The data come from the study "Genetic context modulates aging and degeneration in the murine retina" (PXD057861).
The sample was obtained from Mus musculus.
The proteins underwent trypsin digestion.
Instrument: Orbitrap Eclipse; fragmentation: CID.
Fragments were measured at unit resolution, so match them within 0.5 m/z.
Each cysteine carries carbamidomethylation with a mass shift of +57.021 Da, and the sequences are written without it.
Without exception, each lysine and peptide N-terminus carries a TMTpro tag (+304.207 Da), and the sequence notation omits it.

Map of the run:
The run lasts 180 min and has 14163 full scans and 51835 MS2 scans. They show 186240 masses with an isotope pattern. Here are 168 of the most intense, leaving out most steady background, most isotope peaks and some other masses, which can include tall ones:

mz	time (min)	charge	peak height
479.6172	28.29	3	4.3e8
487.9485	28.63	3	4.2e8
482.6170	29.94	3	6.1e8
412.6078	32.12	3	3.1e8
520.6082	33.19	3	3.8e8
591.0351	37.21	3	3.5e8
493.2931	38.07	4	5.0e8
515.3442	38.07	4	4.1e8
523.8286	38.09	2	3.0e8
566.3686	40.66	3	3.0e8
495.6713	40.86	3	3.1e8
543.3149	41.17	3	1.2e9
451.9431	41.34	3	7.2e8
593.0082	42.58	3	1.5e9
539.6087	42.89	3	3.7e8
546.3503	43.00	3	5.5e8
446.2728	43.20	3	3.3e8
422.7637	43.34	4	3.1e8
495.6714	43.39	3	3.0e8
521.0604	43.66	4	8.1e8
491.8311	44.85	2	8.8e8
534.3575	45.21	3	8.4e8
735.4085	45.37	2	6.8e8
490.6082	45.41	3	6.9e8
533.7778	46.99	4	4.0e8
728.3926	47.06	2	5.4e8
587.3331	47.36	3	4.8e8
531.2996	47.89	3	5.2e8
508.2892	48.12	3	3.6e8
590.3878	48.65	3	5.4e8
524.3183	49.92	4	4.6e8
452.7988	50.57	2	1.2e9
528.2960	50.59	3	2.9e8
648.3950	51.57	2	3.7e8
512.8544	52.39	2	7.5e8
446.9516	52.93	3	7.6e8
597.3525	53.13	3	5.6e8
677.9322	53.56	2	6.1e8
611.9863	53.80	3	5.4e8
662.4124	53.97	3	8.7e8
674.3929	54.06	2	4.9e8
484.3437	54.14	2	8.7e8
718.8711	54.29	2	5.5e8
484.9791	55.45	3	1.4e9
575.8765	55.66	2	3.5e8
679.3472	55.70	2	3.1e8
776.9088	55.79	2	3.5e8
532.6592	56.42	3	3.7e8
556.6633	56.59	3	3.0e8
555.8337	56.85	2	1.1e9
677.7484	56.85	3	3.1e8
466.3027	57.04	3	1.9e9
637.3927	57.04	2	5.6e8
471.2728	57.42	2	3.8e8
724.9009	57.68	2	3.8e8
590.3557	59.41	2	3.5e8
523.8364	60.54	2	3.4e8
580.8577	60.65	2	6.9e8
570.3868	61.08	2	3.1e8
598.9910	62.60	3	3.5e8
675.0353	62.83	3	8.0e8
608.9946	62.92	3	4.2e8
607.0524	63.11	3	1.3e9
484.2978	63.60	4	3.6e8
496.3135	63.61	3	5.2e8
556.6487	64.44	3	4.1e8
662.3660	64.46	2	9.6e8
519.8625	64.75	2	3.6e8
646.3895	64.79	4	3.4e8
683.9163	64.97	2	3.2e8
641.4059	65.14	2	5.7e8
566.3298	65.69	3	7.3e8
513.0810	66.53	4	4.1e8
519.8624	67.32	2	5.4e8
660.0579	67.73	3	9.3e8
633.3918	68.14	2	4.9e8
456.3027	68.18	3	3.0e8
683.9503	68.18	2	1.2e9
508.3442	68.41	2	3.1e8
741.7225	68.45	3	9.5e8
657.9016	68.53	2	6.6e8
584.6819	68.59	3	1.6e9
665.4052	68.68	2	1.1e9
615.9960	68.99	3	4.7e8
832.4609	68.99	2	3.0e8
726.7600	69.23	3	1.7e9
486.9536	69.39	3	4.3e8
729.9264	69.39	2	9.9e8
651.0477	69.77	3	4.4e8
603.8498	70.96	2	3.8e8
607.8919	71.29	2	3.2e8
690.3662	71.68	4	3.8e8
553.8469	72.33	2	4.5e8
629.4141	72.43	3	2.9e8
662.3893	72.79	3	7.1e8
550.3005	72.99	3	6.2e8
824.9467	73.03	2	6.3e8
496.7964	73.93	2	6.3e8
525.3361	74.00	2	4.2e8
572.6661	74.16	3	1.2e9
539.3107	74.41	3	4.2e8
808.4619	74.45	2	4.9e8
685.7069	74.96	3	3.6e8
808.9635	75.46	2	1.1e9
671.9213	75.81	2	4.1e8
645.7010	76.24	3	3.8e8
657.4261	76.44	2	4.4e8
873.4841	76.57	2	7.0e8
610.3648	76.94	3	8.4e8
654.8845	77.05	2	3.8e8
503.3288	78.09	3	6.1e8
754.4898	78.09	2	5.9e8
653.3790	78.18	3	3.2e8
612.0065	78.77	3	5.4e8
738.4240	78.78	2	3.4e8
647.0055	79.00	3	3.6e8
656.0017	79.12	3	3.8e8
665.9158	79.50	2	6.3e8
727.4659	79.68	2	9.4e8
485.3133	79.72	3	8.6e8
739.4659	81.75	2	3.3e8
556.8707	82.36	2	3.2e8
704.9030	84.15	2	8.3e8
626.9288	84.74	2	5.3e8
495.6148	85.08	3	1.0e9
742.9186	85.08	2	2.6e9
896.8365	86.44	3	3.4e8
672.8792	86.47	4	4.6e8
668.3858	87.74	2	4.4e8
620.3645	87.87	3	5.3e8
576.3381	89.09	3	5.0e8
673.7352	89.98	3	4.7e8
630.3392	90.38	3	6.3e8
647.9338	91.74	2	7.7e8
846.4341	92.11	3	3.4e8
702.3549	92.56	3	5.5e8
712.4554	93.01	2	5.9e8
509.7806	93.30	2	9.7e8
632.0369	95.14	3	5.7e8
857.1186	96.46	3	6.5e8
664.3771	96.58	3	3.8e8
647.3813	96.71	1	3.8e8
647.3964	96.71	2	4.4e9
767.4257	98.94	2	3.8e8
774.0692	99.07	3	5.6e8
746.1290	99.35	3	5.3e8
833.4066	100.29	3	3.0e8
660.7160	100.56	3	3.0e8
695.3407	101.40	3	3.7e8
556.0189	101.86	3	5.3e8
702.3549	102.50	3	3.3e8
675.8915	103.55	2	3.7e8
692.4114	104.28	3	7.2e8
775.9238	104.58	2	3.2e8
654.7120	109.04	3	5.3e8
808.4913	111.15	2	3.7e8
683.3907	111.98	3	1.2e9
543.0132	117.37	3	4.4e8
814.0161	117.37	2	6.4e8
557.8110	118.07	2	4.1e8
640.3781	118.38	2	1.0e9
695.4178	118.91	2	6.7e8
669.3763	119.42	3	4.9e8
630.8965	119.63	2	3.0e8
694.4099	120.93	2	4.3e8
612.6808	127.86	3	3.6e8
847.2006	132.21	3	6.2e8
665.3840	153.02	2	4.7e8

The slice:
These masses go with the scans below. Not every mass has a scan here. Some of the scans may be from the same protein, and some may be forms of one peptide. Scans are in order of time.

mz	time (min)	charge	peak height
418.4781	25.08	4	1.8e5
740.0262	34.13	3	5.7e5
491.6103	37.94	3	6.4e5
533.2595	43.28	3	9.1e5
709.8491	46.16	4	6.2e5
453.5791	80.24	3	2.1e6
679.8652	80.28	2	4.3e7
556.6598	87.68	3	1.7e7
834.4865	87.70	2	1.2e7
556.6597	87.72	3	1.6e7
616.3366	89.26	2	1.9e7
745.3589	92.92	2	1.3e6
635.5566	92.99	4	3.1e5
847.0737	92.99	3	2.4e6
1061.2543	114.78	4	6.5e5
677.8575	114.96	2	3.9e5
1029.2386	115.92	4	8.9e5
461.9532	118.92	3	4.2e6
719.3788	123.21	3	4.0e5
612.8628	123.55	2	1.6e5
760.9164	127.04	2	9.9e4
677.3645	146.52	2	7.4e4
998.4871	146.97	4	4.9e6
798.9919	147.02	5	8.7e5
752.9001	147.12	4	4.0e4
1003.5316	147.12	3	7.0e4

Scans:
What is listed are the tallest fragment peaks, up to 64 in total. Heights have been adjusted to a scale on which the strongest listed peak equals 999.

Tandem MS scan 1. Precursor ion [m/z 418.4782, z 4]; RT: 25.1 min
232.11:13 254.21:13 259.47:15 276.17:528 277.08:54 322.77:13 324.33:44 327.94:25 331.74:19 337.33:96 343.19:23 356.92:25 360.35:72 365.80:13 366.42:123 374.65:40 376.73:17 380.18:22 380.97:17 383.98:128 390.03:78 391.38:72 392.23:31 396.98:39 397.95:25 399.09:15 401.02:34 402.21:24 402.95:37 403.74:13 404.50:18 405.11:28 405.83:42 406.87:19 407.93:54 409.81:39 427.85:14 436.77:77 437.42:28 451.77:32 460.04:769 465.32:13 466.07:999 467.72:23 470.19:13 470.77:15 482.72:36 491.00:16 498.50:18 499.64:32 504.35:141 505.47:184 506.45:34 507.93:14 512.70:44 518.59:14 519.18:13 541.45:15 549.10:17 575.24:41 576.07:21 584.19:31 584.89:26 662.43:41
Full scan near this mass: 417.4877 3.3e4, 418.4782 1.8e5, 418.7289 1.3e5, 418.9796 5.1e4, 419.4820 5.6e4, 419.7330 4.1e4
Annotated peaks:
* 276.17 = y2
* 504.35 = y4
* 662.43 = y6
* 505.47 = b7 2+
* 337.33 = b7 3+
* 366.42 = b8 3+
* 466.07 = b11 3+
Call: GREPGAHSALDTR, 99%
Source protein: Secretogranin-1 (Chgb, P16014)

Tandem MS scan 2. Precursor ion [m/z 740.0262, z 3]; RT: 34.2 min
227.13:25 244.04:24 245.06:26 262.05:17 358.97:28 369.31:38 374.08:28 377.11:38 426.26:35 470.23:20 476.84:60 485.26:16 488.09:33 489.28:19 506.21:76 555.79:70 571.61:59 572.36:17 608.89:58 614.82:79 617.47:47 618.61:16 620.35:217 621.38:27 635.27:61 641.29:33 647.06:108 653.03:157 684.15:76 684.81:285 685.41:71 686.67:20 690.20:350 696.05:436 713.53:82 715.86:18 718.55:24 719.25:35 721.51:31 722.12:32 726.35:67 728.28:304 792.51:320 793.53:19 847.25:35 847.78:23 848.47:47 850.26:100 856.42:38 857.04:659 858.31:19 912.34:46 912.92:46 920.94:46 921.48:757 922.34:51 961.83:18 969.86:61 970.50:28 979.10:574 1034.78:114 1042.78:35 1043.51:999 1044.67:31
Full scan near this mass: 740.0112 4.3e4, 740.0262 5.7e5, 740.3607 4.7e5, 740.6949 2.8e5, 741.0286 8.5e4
Annotated peaks:
* 377.11 = y3
* 506.21 = y4
* 635.27 = y5
* 850.26 = y7
* 620.35 = b6 2+
* 684.81 = b7 2+
* 792.51 = b9 2+
* 857.04 = b10 2+
* 921.48 = b11 2+
* 979.10 = b12 2+
* 1043.51 = b13 2+
* 1034.78 = b13-H2O 2+
Call: KNTGTEETNEEDEN, 99%
Source protein: Guanylate cyclase soluble subunit beta-1 (Gucy1b1, O54865)

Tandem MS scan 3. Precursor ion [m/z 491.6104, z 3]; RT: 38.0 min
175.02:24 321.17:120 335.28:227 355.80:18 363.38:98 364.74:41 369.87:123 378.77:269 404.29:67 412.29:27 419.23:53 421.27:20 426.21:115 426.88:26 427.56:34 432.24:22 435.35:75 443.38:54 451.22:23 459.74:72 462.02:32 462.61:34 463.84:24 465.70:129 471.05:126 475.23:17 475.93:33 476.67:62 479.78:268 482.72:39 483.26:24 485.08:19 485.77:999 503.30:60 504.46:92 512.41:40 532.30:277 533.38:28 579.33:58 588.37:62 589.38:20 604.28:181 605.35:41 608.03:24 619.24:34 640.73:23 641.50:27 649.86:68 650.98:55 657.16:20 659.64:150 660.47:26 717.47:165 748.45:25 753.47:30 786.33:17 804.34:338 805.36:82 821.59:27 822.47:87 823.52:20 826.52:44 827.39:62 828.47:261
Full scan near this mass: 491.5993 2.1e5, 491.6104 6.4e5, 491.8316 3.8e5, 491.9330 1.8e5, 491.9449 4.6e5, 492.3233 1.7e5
Annotated peaks:
* 175.02 = y1
* 432.24 = y3
* 503.30 = y4
* 604.28 = y5
* 717.47 = y6
* 804.34 = y7
* 471.05 = y8 2+
* 419.23 = b1
* 532.30 = b2
* 335.28 = b3 2+
* 378.77 = b4 2+
* 435.35 = b5 2+
* 649.86 = b9 2+
* 426.21 = b5-H2O 2+
* 504.46 = a2
* 533.38 = b2 M+1
* 605.35 = y5 M+1
* 805.36 = y7 M+1
Call: NIHSLTAQER, 99%
Source protein: L-dopachrome tautomerase (Dct, P29812)

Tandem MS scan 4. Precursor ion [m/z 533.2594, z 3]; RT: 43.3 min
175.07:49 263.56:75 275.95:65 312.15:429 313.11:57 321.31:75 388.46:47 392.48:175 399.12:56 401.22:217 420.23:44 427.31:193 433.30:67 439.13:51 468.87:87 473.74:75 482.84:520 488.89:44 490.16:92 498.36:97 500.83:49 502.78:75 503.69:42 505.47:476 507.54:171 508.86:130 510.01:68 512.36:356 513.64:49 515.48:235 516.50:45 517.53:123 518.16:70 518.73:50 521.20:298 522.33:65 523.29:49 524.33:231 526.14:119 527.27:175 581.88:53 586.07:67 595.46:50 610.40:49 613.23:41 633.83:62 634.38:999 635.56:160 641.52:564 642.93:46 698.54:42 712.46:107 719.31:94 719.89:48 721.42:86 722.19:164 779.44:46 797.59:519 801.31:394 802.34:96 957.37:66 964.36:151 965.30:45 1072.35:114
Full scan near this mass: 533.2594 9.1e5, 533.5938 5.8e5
Annotated peaks:
* 175.07 = y1
* 312.15 = y2
* 427.31 = y3
* 526.14 = y4
* 641.52 = y5
* 321.31 = y5 2+
* 801.31 = y6
* 401.22 = y6 2+
* 964.36 = y7
* 482.84 = y7 2+
* 505.47 = b2
* 634.38 = b3
* 797.59 = b4
* 957.37 = b5
* 1072.35 = b6
* 712.46 = b9 2+
* 779.44 = b4-H2O
* 527.27 = precursor-H2O 3+
* 635.56 = b3 M+1
* 802.34 = y6 M+1
* 965.30 = y7 M+1
Call: SIEYCDVDHR, 99%
Source protein: RNA binding motif protein 6 (Rbm6, S4R1W5)

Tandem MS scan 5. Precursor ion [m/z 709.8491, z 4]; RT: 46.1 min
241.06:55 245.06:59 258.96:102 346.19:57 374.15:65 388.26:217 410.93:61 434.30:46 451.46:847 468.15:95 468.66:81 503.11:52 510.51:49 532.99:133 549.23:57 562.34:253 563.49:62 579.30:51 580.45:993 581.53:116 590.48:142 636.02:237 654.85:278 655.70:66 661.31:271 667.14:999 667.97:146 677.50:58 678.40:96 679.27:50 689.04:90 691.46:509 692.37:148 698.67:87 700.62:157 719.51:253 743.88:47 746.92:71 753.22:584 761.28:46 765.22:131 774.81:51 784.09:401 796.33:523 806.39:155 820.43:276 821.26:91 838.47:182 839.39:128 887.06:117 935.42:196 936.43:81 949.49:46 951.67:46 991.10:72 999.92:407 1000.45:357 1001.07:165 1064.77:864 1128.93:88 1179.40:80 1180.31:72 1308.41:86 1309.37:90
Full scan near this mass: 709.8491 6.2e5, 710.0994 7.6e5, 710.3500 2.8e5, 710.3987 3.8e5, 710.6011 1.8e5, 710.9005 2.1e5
Annotated peaks:
* 451.46 = y1
* 580.45 = y2
* 838.47 = y4
* 636.02 = y5 2+
* 700.62 = y6 2+
* 765.22 = y7 2+
* 510.51 = y7 3+
* 887.06 = y9 2+
* 951.67 = y10 2+
* 549.23 = b2
* 678.40 = b3
* 806.39 = b4
* 935.42 = b5
* 532.99 = b6 2+
* 1179.40 = b7
* 590.48 = b7 2+
* 654.85 = b8 2+
* 719.51 = b9 2+
* 784.09 = b10 2+
* 999.92 = b11 2+
* 1064.77 = b12 2+
* 1128.93 = b13 2+
* 562.34 = y2-H2O
* 691.46 = y3-H2O
* 774.81 = b10-H2O 2+
* 991.10 = b11-H2O 2+
* 820.43 = y4-H2O or y8-H2O 2+
* 563.49 = y2-H2O M+1
* 581.53 = y2 M+1
* 679.27 = b3 M+1
* 692.37 = y3-H2O M+1
* 936.43 = b5 M+1
* 1180.31 = b7 M+1
Call: EDEQEEDEEEKEEEK, 99%
Source protein: Cyclic nucleotide-gated channel beta-1 (Cngb1, E1AZ71)

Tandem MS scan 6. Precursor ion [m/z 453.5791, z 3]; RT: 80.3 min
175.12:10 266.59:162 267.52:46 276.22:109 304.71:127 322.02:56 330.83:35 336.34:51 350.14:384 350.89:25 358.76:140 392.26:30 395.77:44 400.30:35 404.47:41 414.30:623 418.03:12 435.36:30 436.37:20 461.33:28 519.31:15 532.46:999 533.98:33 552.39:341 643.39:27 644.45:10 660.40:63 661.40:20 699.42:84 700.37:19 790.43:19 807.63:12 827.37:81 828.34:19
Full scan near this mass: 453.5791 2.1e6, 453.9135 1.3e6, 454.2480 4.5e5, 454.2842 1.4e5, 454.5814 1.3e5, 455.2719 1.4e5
Annotated peaks:
* 435.36 = y3
* 532.46 = y4
* 266.59 = y4 2+
* 660.40 = y5
* 330.83 = y5 2+
* 404.47 = y6 2+
* 392.26 = b1
* 552.39 = b2
* 699.42 = b3
* 350.14 = b3 2+
* 827.37 = b4
* 414.30 = b4 2+
* 643.39 = y5-NH3
* 644.45 = y5-NH3 M+1
* 661.40 = y5 M+1
* 700.37 = b3 M+1
* 828.34 = b4 M+1
Call: SCFQPLFR, 99%
Source protein: Protein NDRG2 (Ndrg2, Q9QYG0)

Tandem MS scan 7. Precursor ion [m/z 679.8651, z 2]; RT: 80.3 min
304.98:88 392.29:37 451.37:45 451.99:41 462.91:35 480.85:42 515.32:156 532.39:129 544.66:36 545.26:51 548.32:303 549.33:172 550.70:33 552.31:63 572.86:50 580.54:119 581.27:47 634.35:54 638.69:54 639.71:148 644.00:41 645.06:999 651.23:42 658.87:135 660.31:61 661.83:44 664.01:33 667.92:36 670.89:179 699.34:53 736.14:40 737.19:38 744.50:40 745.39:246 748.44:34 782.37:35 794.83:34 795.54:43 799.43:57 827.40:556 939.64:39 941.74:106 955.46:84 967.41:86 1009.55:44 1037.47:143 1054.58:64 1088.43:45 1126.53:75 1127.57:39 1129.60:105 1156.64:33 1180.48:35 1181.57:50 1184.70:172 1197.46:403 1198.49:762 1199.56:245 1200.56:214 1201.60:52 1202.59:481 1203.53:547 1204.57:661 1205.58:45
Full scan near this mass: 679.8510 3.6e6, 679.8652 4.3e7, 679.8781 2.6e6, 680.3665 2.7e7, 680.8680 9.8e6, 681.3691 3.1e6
The same neutral mass as scan 6, in a different charge state and at about the same time. Shared peaks include that scan's b1, b2, b3, b4, y4 and y5.
Annotated peaks:
* 532.39 = y4
* 660.31 = y5
* 967.41 = y7
* 392.29 = b1
* 552.31 = b2
* 699.34 = b3
* 827.40 = b4
* 1037.47 = b6
* 1184.70 = b7
* 515.32 = y4-NH3
* 799.43 = a4
* 1009.55 = a6
* 1156.64 = a7
* 670.89 = precursor-H2O 2+
Call: SCFQPLFR, 90%
Source protein: Protein NDRG2 (Ndrg2, Q9QYG0)

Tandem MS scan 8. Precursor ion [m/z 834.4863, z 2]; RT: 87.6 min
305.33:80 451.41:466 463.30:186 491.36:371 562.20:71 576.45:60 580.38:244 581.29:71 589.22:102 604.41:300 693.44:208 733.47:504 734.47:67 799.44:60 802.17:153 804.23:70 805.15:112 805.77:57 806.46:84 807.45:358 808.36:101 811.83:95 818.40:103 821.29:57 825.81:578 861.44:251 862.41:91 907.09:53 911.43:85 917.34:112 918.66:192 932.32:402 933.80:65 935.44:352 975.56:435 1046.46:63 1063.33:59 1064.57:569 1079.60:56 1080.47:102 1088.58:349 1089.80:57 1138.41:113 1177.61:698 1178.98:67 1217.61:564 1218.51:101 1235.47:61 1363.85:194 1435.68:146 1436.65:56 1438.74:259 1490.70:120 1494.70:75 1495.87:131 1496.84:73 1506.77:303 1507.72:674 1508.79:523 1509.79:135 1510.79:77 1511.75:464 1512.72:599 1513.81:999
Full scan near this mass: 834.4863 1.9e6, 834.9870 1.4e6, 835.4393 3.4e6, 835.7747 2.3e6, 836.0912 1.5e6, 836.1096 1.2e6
Annotated peaks:
* 451.41 = y1
* 580.38 = y2
* 693.44 = y3
* 807.45 = y4
* 935.44 = y5
* 1064.57 = y6
* 1177.61 = y7
* 589.22 = y7 2+
* 491.36 = b1
* 604.41 = b2
* 733.47 = b3
* 861.44 = b4
* 975.56 = b5
* 1088.58 = b6
* 1217.61 = b7
* 562.20 = y2-H2O
* 1046.46 = y6-H2O
* 463.30 = a1
* 576.45 = a2
* 825.81 = precursor-H2O 2+
* 581.29 = y2 M+1
* 734.47 = b3 M+1
* 808.36 = y4 M+1
* 862.41 = b4 M+1
* 1218.51 = b7 M+1
Call: WLEQNLEK, 99%
Source protein: Cyclic nucleotide-gated channel beta-1 (Cngb1, E1AZ71)

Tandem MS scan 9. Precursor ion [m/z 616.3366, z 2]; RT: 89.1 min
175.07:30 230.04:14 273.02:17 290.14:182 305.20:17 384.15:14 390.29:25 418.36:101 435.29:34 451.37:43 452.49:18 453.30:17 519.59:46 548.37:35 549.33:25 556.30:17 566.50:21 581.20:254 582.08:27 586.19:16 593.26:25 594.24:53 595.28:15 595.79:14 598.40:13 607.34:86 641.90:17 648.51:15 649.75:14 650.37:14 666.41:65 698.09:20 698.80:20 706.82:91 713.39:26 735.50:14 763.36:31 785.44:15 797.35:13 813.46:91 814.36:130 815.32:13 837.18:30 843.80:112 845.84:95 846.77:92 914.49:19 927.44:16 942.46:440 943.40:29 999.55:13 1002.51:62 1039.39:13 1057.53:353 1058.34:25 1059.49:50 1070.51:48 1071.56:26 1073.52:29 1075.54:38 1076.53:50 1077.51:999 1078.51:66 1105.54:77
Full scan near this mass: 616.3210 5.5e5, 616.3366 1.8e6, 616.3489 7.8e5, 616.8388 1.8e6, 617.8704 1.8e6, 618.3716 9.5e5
Annotated peaks:
* 175.07 = y1
* 290.14 = y2
* 713.39 = y5
* 814.36 = y6
* 418.36 = b1
* 666.41 = b3
* 813.46 = b4
* 942.46 = b5
* 1057.53 = b6
* 548.37 = y4-H2O
* 390.29 = a1
* 607.34 = precursor-H2O 2+
* 815.32 = y6 M+1
* 943.40 = b5 M+1
* 1058.34 = b6 M+1
Call: ITFFEDR, 99%
Source protein: Gamma-crystallin B (Crygb, P04344) (or a close relative)

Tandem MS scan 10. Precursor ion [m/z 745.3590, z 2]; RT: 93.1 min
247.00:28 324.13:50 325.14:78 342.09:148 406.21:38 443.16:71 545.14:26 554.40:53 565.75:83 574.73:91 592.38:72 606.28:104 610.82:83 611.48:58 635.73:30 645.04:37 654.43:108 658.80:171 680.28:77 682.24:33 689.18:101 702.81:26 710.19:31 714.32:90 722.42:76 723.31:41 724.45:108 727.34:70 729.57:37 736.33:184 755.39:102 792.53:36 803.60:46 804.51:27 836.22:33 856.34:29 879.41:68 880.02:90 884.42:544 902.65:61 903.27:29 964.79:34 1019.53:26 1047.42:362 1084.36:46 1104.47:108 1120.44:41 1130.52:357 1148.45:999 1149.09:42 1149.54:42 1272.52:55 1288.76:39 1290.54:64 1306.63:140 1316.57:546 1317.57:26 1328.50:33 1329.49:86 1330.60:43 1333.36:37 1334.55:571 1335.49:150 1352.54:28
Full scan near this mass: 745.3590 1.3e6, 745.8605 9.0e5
Annotated peaks:
* 342.09 = y2
* 443.16 = y3
* 606.28 = y4
* 1084.36 = y7
* 406.21 = b1
* 592.38 = b2
* 755.39 = b3
* 884.42 = b4
* 1047.42 = b5
* 1148.45 = b6
* 1334.55 = b7
* 324.13 = y2-H2O
* 1130.52 = b6-H2O
* 1316.57 = b7-H2O
* 727.34 = a3
* 1019.53 = a5
* 1306.63 = a7
* 736.33 = precursor-H2O 2+
* 1317.57 = b7-H2O M+1
* 1335.49 = b7 M+1
Call: TWYEYTWH, 99%
Source protein: Cyclic nucleotide-gated channel beta-1 (Cngb1, E1AZ71)

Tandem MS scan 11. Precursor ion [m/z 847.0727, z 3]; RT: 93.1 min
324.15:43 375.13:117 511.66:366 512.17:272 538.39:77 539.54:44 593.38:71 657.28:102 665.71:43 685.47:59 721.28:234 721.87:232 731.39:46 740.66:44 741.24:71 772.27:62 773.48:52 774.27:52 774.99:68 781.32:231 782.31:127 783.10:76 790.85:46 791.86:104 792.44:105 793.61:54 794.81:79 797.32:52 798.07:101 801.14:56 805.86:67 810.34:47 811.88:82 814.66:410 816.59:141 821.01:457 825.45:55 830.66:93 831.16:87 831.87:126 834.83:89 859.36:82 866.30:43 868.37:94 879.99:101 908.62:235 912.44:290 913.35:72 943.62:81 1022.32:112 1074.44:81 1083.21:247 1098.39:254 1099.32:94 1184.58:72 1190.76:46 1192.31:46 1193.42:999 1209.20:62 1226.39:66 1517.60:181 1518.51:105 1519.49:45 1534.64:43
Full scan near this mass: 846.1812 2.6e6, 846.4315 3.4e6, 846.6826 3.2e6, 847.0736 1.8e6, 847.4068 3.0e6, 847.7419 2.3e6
Annotated peaks:
* 375.13 = y3
* 781.32 = y7
* 912.44 = y8
* 1098.39 = y9
* 1226.39 = y10
* 1517.60 = y12
* 816.59 = y13 2+
* 324.15 = b3 2+
* 810.34 = b4
* 1022.32 = b6
* 511.66 = b6 2+
* 593.38 = b7 2+
* 657.28 = b8 2+
* 721.28 = b9 2+
* 814.66 = b10 2+
* 879.99 = b11 2+
* 908.62 = b12 2+
* 1083.21 = b15 2+
* 792.44 = b4-H2O
* 1074.44 = b15-NH3 2+ or b15-H2O 2+
* 782.31 = y7 M+1
* 793.61 = b4-H2O M+1
* 913.35 = y8 M+1
* 1099.32 = y9 M+1
* 1518.51 = y12 M+1
Call: RGEYPDYQQWMGFSDSIR, 99%
Source protein: Gamma-crystallin B (Crygb, P04344) (or a close relative)

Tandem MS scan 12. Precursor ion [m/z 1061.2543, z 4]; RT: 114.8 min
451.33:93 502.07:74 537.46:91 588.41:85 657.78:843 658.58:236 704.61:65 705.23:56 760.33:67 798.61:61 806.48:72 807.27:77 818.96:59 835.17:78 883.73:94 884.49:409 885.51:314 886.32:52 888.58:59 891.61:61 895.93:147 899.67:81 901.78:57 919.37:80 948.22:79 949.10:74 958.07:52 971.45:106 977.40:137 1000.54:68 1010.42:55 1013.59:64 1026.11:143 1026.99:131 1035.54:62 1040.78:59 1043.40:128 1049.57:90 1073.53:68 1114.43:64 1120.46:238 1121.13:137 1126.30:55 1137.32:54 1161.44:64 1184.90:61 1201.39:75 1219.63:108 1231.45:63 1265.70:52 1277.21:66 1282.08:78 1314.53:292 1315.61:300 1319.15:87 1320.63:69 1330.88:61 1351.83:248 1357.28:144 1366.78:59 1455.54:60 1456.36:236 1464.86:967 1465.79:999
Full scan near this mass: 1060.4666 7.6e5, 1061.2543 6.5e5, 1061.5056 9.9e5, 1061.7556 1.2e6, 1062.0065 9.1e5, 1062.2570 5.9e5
Annotated peaks:
* 884.49 = y7
* 1013.59 = y8
* 1114.43 = y9
* 1351.83 = y26 2+
* 1464.86 = y28 2+
* 760.33 = b4
* 1073.53 = b8
* 537.46 = b8 2+
* 1201.39 = b9
* 1314.53 = b10
* 657.78 = b10 2+
* 1184.90 = b21 2+
* 1320.63 = b24 2+
* 1315.61 = b10 M+1
Call: DPDQQGGAQIPEPCGTGDPGSAEASGTQDTEPSLWLLR, 90%
Source protein: a variant or close relative of Cyclic nucleotide-gated channel beta-1 (Cngb1, E1AZ71)

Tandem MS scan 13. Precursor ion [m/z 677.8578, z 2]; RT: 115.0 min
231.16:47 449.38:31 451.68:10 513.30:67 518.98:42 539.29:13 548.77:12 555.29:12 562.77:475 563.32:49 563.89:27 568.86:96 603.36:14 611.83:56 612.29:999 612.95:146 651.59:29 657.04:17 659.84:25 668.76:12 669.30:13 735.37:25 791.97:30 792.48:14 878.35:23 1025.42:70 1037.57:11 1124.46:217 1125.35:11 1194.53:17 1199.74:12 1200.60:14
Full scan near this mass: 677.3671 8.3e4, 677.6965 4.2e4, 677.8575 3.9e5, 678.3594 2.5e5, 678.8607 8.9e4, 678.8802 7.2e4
Annotated peaks: no assignments
Call: no reliable match

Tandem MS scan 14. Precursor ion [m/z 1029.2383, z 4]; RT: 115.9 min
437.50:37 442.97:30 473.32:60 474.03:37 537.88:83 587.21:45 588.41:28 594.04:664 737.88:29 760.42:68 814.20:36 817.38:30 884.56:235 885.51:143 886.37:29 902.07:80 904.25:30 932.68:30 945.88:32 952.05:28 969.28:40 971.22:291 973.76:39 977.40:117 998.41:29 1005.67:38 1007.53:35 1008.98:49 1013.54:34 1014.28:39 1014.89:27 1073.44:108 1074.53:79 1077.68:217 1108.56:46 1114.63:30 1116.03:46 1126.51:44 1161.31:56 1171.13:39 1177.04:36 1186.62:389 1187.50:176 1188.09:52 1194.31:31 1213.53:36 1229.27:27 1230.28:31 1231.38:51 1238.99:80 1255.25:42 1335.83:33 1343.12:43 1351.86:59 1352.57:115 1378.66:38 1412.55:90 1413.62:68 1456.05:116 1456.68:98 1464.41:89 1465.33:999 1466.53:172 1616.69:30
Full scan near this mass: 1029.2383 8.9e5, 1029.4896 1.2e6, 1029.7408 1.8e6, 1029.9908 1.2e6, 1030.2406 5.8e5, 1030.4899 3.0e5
Annotated peaks:
* 884.56 = y7
* 442.97 = y7 2+
* 1013.54 = y8
* 1114.63 = y9
* 902.07 = y16 2+
* 1351.86 = y26 2+
* 1464.41 = y28 2+
* 760.42 = b4
* 817.38 = b5
* 1073.44 = b8
* 1186.62 = b9
* 594.04 = b9 2+
* 1077.68 = b19 2+
* 885.51 = y7 M+1
* 1074.53 = b8 M+1
* 1187.50 = b9 M+1
Call: DPDQGGAQIPEPCGTGDPGSAEASGTQDTEPSLWLLR, 90%
Source protein: Cyclic nucleotide-gated channel beta-1 (Cngb1, E1AZ71)

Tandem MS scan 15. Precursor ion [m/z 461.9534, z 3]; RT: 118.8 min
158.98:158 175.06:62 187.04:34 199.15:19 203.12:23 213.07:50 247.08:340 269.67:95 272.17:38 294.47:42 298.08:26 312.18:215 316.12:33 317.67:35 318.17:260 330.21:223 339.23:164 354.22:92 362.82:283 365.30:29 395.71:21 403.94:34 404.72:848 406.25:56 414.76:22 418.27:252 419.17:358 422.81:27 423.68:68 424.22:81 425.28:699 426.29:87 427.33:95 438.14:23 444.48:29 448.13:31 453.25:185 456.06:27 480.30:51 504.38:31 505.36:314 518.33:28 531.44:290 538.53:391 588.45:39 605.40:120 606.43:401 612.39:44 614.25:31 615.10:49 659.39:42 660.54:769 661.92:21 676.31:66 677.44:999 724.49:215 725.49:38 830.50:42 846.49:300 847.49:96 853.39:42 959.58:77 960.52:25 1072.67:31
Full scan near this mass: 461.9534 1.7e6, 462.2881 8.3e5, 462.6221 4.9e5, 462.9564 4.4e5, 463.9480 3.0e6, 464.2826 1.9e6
Annotated peaks:
* 312.18 = y2
* 425.28 = y3
* 538.53 = y4
* 269.67 = y4 2+
* 724.49 = y5
* 362.82 = y5 2+
* 427.33 = y6 2+
* 531.44 = b2
* 660.54 = b3
* 846.49 = b4
* 424.22 = b4 2+
* 959.58 = b5
* 480.30 = b5 2+
* 1072.67 = b6
* 605.40 = b7 2+
* 414.76 = b4-H2O 2+
* 418.27 = b1 or y6-H2O 2+
* 158.98 = imm W
* 426.29 = y3 M+1
* 725.49 = y5 M+1
* 847.49 = b4 M+1
* 960.52 = b5 M+1
Call: LIEWLLHR, 99%
Source protein: Cyclic nucleotide-gated channel beta-1 (Cngb1, E1AZ71)

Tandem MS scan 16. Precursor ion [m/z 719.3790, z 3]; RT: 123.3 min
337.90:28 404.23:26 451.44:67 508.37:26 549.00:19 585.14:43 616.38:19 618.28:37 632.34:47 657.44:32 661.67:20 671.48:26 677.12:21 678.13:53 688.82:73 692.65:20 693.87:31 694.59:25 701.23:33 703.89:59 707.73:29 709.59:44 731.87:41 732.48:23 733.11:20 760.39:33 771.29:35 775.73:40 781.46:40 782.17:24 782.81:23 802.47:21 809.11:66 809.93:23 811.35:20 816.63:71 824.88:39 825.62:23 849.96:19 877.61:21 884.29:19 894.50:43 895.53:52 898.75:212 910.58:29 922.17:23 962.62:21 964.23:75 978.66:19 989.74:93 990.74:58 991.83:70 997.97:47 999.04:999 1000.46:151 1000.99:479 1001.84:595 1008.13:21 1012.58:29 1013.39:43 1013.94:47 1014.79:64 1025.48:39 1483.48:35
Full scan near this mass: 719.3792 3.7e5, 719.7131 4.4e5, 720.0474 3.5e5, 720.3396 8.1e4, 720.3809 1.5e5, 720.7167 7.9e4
Annotated peaks:
* 508.37 = y3
* 781.46 = y5
* 894.50 = y6
* 1025.48 = y7
* 404.23 = b1
* 731.87 = b10 2+
* 824.88 = b11 2+
* 898.75 = b12 2+
* 657.44 = b3-NH3
Call: VNRPSSWMLSWFWR, 90%
Source protein: Cyclic nucleotide-gated channel beta-1 (Cngb1, E1AZ71)

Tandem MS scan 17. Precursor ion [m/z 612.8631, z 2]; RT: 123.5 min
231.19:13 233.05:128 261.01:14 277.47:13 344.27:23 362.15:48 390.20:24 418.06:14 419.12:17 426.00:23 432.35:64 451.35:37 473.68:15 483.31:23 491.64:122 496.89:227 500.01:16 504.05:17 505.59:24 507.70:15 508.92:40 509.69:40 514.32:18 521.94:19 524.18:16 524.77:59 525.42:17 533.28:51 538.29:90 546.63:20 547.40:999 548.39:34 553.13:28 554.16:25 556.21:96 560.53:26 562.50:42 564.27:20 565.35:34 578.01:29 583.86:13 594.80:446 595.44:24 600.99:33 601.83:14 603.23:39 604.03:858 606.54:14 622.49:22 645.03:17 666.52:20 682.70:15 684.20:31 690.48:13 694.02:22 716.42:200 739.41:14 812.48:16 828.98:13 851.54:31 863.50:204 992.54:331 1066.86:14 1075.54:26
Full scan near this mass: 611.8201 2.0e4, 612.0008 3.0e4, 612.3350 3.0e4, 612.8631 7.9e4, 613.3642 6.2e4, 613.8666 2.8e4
Annotated peaks:
* 233.05 = y2
* 362.15 = y3
* 603.23 = b3
* 716.42 = b4
* 863.50 = b5
* 992.54 = b6
* 1075.54 = b7-H2O
* 604.03 = precursor-H2O 2+
Call: NAILFETI, 98%
Source protein: AP-2 complex subunit alpha-1 (Ap2a1, P17426)

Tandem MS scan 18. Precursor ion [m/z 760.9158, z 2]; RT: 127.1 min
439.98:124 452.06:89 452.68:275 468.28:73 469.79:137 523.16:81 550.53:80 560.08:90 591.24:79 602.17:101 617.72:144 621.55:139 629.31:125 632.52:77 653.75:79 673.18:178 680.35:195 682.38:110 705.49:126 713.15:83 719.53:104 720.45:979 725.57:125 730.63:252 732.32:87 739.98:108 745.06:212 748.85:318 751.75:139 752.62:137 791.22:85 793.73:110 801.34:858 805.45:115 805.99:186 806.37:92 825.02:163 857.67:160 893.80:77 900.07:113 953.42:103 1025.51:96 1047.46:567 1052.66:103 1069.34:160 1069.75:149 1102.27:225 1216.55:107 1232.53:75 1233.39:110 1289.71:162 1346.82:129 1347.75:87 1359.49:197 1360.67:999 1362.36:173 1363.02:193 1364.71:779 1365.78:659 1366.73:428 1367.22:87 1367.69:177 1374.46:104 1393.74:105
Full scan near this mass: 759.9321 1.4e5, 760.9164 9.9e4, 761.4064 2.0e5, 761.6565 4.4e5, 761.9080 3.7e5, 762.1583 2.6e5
Annotated peaks:
* 621.55 = y4
* 720.45 = y5
* 1069.34 = y8
* 452.06 = b1
* 523.16 = b2
* 801.34 = b4
* 1047.46 = b6
* 1346.82 = b8
* 751.75 = precursor-H2O 2+
* 1347.75 = b8 M+1
Call: FAYDVFWLR, 99%
Source protein: Tubulin--tyrosine ligase-like protein 12 (Ttll12, Q3UDE2)

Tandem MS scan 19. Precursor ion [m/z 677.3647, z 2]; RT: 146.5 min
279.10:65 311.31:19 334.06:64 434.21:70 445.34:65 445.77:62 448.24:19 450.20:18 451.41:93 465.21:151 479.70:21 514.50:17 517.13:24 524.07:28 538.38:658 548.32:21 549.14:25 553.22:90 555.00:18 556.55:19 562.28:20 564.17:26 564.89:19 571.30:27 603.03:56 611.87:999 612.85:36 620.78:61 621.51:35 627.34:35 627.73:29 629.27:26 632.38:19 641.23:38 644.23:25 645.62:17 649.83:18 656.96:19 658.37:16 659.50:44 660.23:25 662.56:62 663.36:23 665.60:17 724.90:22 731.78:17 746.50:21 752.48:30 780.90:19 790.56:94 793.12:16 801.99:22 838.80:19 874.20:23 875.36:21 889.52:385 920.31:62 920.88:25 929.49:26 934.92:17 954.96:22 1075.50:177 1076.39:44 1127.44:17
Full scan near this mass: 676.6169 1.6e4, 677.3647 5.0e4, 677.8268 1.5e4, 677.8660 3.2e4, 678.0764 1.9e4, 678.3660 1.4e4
Annotated peaks:
* 279.10 = y2
* 465.21 = y3
* 564.17 = y4
* 920.31 = y7
* 434.21 = b1
* 790.56 = b4
* 889.52 = b5
* 1075.50 = b6
* 644.23 = b3-H2O
* 1076.39 = b6 M+1
Call: EPMQVWFL, 98%
Source protein: Guanylate cyclase soluble subunit beta-1 (Gucy1b1, O54865)

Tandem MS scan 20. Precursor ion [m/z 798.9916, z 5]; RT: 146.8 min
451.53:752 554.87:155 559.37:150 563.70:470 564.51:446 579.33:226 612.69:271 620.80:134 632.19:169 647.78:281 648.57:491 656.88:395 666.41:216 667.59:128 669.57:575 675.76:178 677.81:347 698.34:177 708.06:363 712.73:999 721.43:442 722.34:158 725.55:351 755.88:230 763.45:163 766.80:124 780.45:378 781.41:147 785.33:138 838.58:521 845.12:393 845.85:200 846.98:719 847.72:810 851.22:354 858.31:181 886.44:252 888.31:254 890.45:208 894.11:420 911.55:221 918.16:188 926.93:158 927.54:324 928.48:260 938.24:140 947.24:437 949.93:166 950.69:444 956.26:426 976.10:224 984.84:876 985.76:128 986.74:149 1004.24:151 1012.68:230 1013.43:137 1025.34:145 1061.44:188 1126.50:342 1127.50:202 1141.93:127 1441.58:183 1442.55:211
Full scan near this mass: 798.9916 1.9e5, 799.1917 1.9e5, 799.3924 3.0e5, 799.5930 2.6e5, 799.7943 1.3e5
Annotated peaks:
* 451.53 = y1
* 579.33 = y2
* 666.41 = y3
* 780.45 = y4
* 984.84 = y14 2+
* 725.55 = b4
* 911.55 = b6
* 1126.50 = b8
* 1441.58 = b10
* 956.26 = b14 2+
* 1012.68 = b15 2+
* 763.45 = y4-NH3
* 947.24 = b14-H2O 2+
* 781.41 = y4 M+1
* 1127.50 = b8 M+1
Call: GFTDADNTWEPEENLDCPELIEAFLNSQK, 99%
Source protein: Cbx3 protein (Cbx3, Q9DCC5)

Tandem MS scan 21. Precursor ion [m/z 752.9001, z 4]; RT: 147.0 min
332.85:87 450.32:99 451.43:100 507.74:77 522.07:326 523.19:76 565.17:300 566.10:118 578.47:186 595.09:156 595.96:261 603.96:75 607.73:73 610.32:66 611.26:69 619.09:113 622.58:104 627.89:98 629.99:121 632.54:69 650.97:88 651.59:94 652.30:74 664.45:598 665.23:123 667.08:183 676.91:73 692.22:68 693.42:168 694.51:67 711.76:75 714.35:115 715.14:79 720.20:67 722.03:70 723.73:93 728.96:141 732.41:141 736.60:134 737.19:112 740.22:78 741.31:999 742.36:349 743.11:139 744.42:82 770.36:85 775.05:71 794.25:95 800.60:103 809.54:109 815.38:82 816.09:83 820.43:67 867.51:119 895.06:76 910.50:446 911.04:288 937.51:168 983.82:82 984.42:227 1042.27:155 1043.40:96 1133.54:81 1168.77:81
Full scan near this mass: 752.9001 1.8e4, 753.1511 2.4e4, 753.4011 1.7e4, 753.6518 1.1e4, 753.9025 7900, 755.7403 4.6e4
Annotated peaks:
* 565.17 = y2
* 664.45 = y3
* 332.85 = y3 2+
* 937.51 = y6
* 809.54 = y13 2+
* 910.50 = y15 2+
* 984.42 = y16 2+
* 610.32 = b3
* 741.31 = b4
* 1042.27 = b7
* 820.43 = b5-H2O
* 451.43 = y1 or a2
* 566.10 = y2 M+1
* 742.36 = b4 M+1
* 1043.40 = b7 M+1
Call: SSMMPGFFSDVNPLSAVSSVVNK, 90%
Source protein: Protein piccolo (Pclo, Q9QYX7)

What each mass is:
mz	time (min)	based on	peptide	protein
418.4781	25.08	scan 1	GREPGAHSALDTR	Chgb
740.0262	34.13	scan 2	KNTGTEETNEEDEN	Gucy1b1
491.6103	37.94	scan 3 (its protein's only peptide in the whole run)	NIHSLTAQER	Dct (rests on one peptide)
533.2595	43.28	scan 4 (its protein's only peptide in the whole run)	SIEYCDVDHR	Rbm6 (rests on one peptide)
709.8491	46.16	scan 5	EDEQEEDEEEKEEEK	Cngb1
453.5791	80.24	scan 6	SCFQPLFR	Ndrg2
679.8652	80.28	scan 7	SCFQPLFR	Ndrg2
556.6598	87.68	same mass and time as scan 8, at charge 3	WLEQNLEK	Cngb1
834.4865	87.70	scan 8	WLEQNLEK	Cngb1
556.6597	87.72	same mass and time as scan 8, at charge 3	WLEQNLEK	Cngb1
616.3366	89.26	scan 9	ITFFEDR	Crygb (or a close relative)
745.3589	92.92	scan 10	TWYEYTWH	Cngb1
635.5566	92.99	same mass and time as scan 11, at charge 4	RGEYPDYQQWMGFSDSIR	Crygb (or a close relative)
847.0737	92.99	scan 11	RGEYPDYQQWMGFSDSIR	Crygb (or a close relative)
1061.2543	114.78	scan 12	DPDQQGGAQIPEPCGTGDPGSAEASGTQDTEPSLWLLR	a variant or close relative of Cngb1
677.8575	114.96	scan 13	unknown	-
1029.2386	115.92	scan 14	DPDQGGAQIPEPCGTGDPGSAEASGTQDTEPSLWLLR	Cngb1
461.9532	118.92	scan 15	LIEWLLHR	Cngb1
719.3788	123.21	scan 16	VNRPSSWMLSWFWR	Cngb1
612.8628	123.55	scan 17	NAILFETI	Ap2a1
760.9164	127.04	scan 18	FAYDVFWLR	Ttll12
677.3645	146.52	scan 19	EPMQVWFL	Gucy1b1
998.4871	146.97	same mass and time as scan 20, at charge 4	GFTDADNTWEPEENLDCPELIEAFLNSQK	Cbx3
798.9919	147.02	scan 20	GFTDADNTWEPEENLDCPELIEAFLNSQK	Cbx3
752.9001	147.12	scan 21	SSMMPGFFSDVNPLSAVSSVVNK	Pclo
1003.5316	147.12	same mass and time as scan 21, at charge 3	SSMMPGFFSDVNPLSAVSSVVNK	Pclo

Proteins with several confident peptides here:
- Scans 2 and 19: 2 peptides of Guanylate cyclase soluble subunit beta-1 (Gucy1b1, O54865). These scans cover residues 597-604 and 607-620 of its 620 residues.
- Scans 5, 8, 10, 12, 14, 15 and 16: 7 peptides of Cyclic nucleotide-gated channel beta-1 (Cngb1, E1AZ71) or of its close relatives.
- Scans 9 and 11: 2 peptides of Gamma-crystallin B (Crygb, P04344). These scans cover residues 4-10 and 60-77 of its 175 residues. Each could also come from a close relative.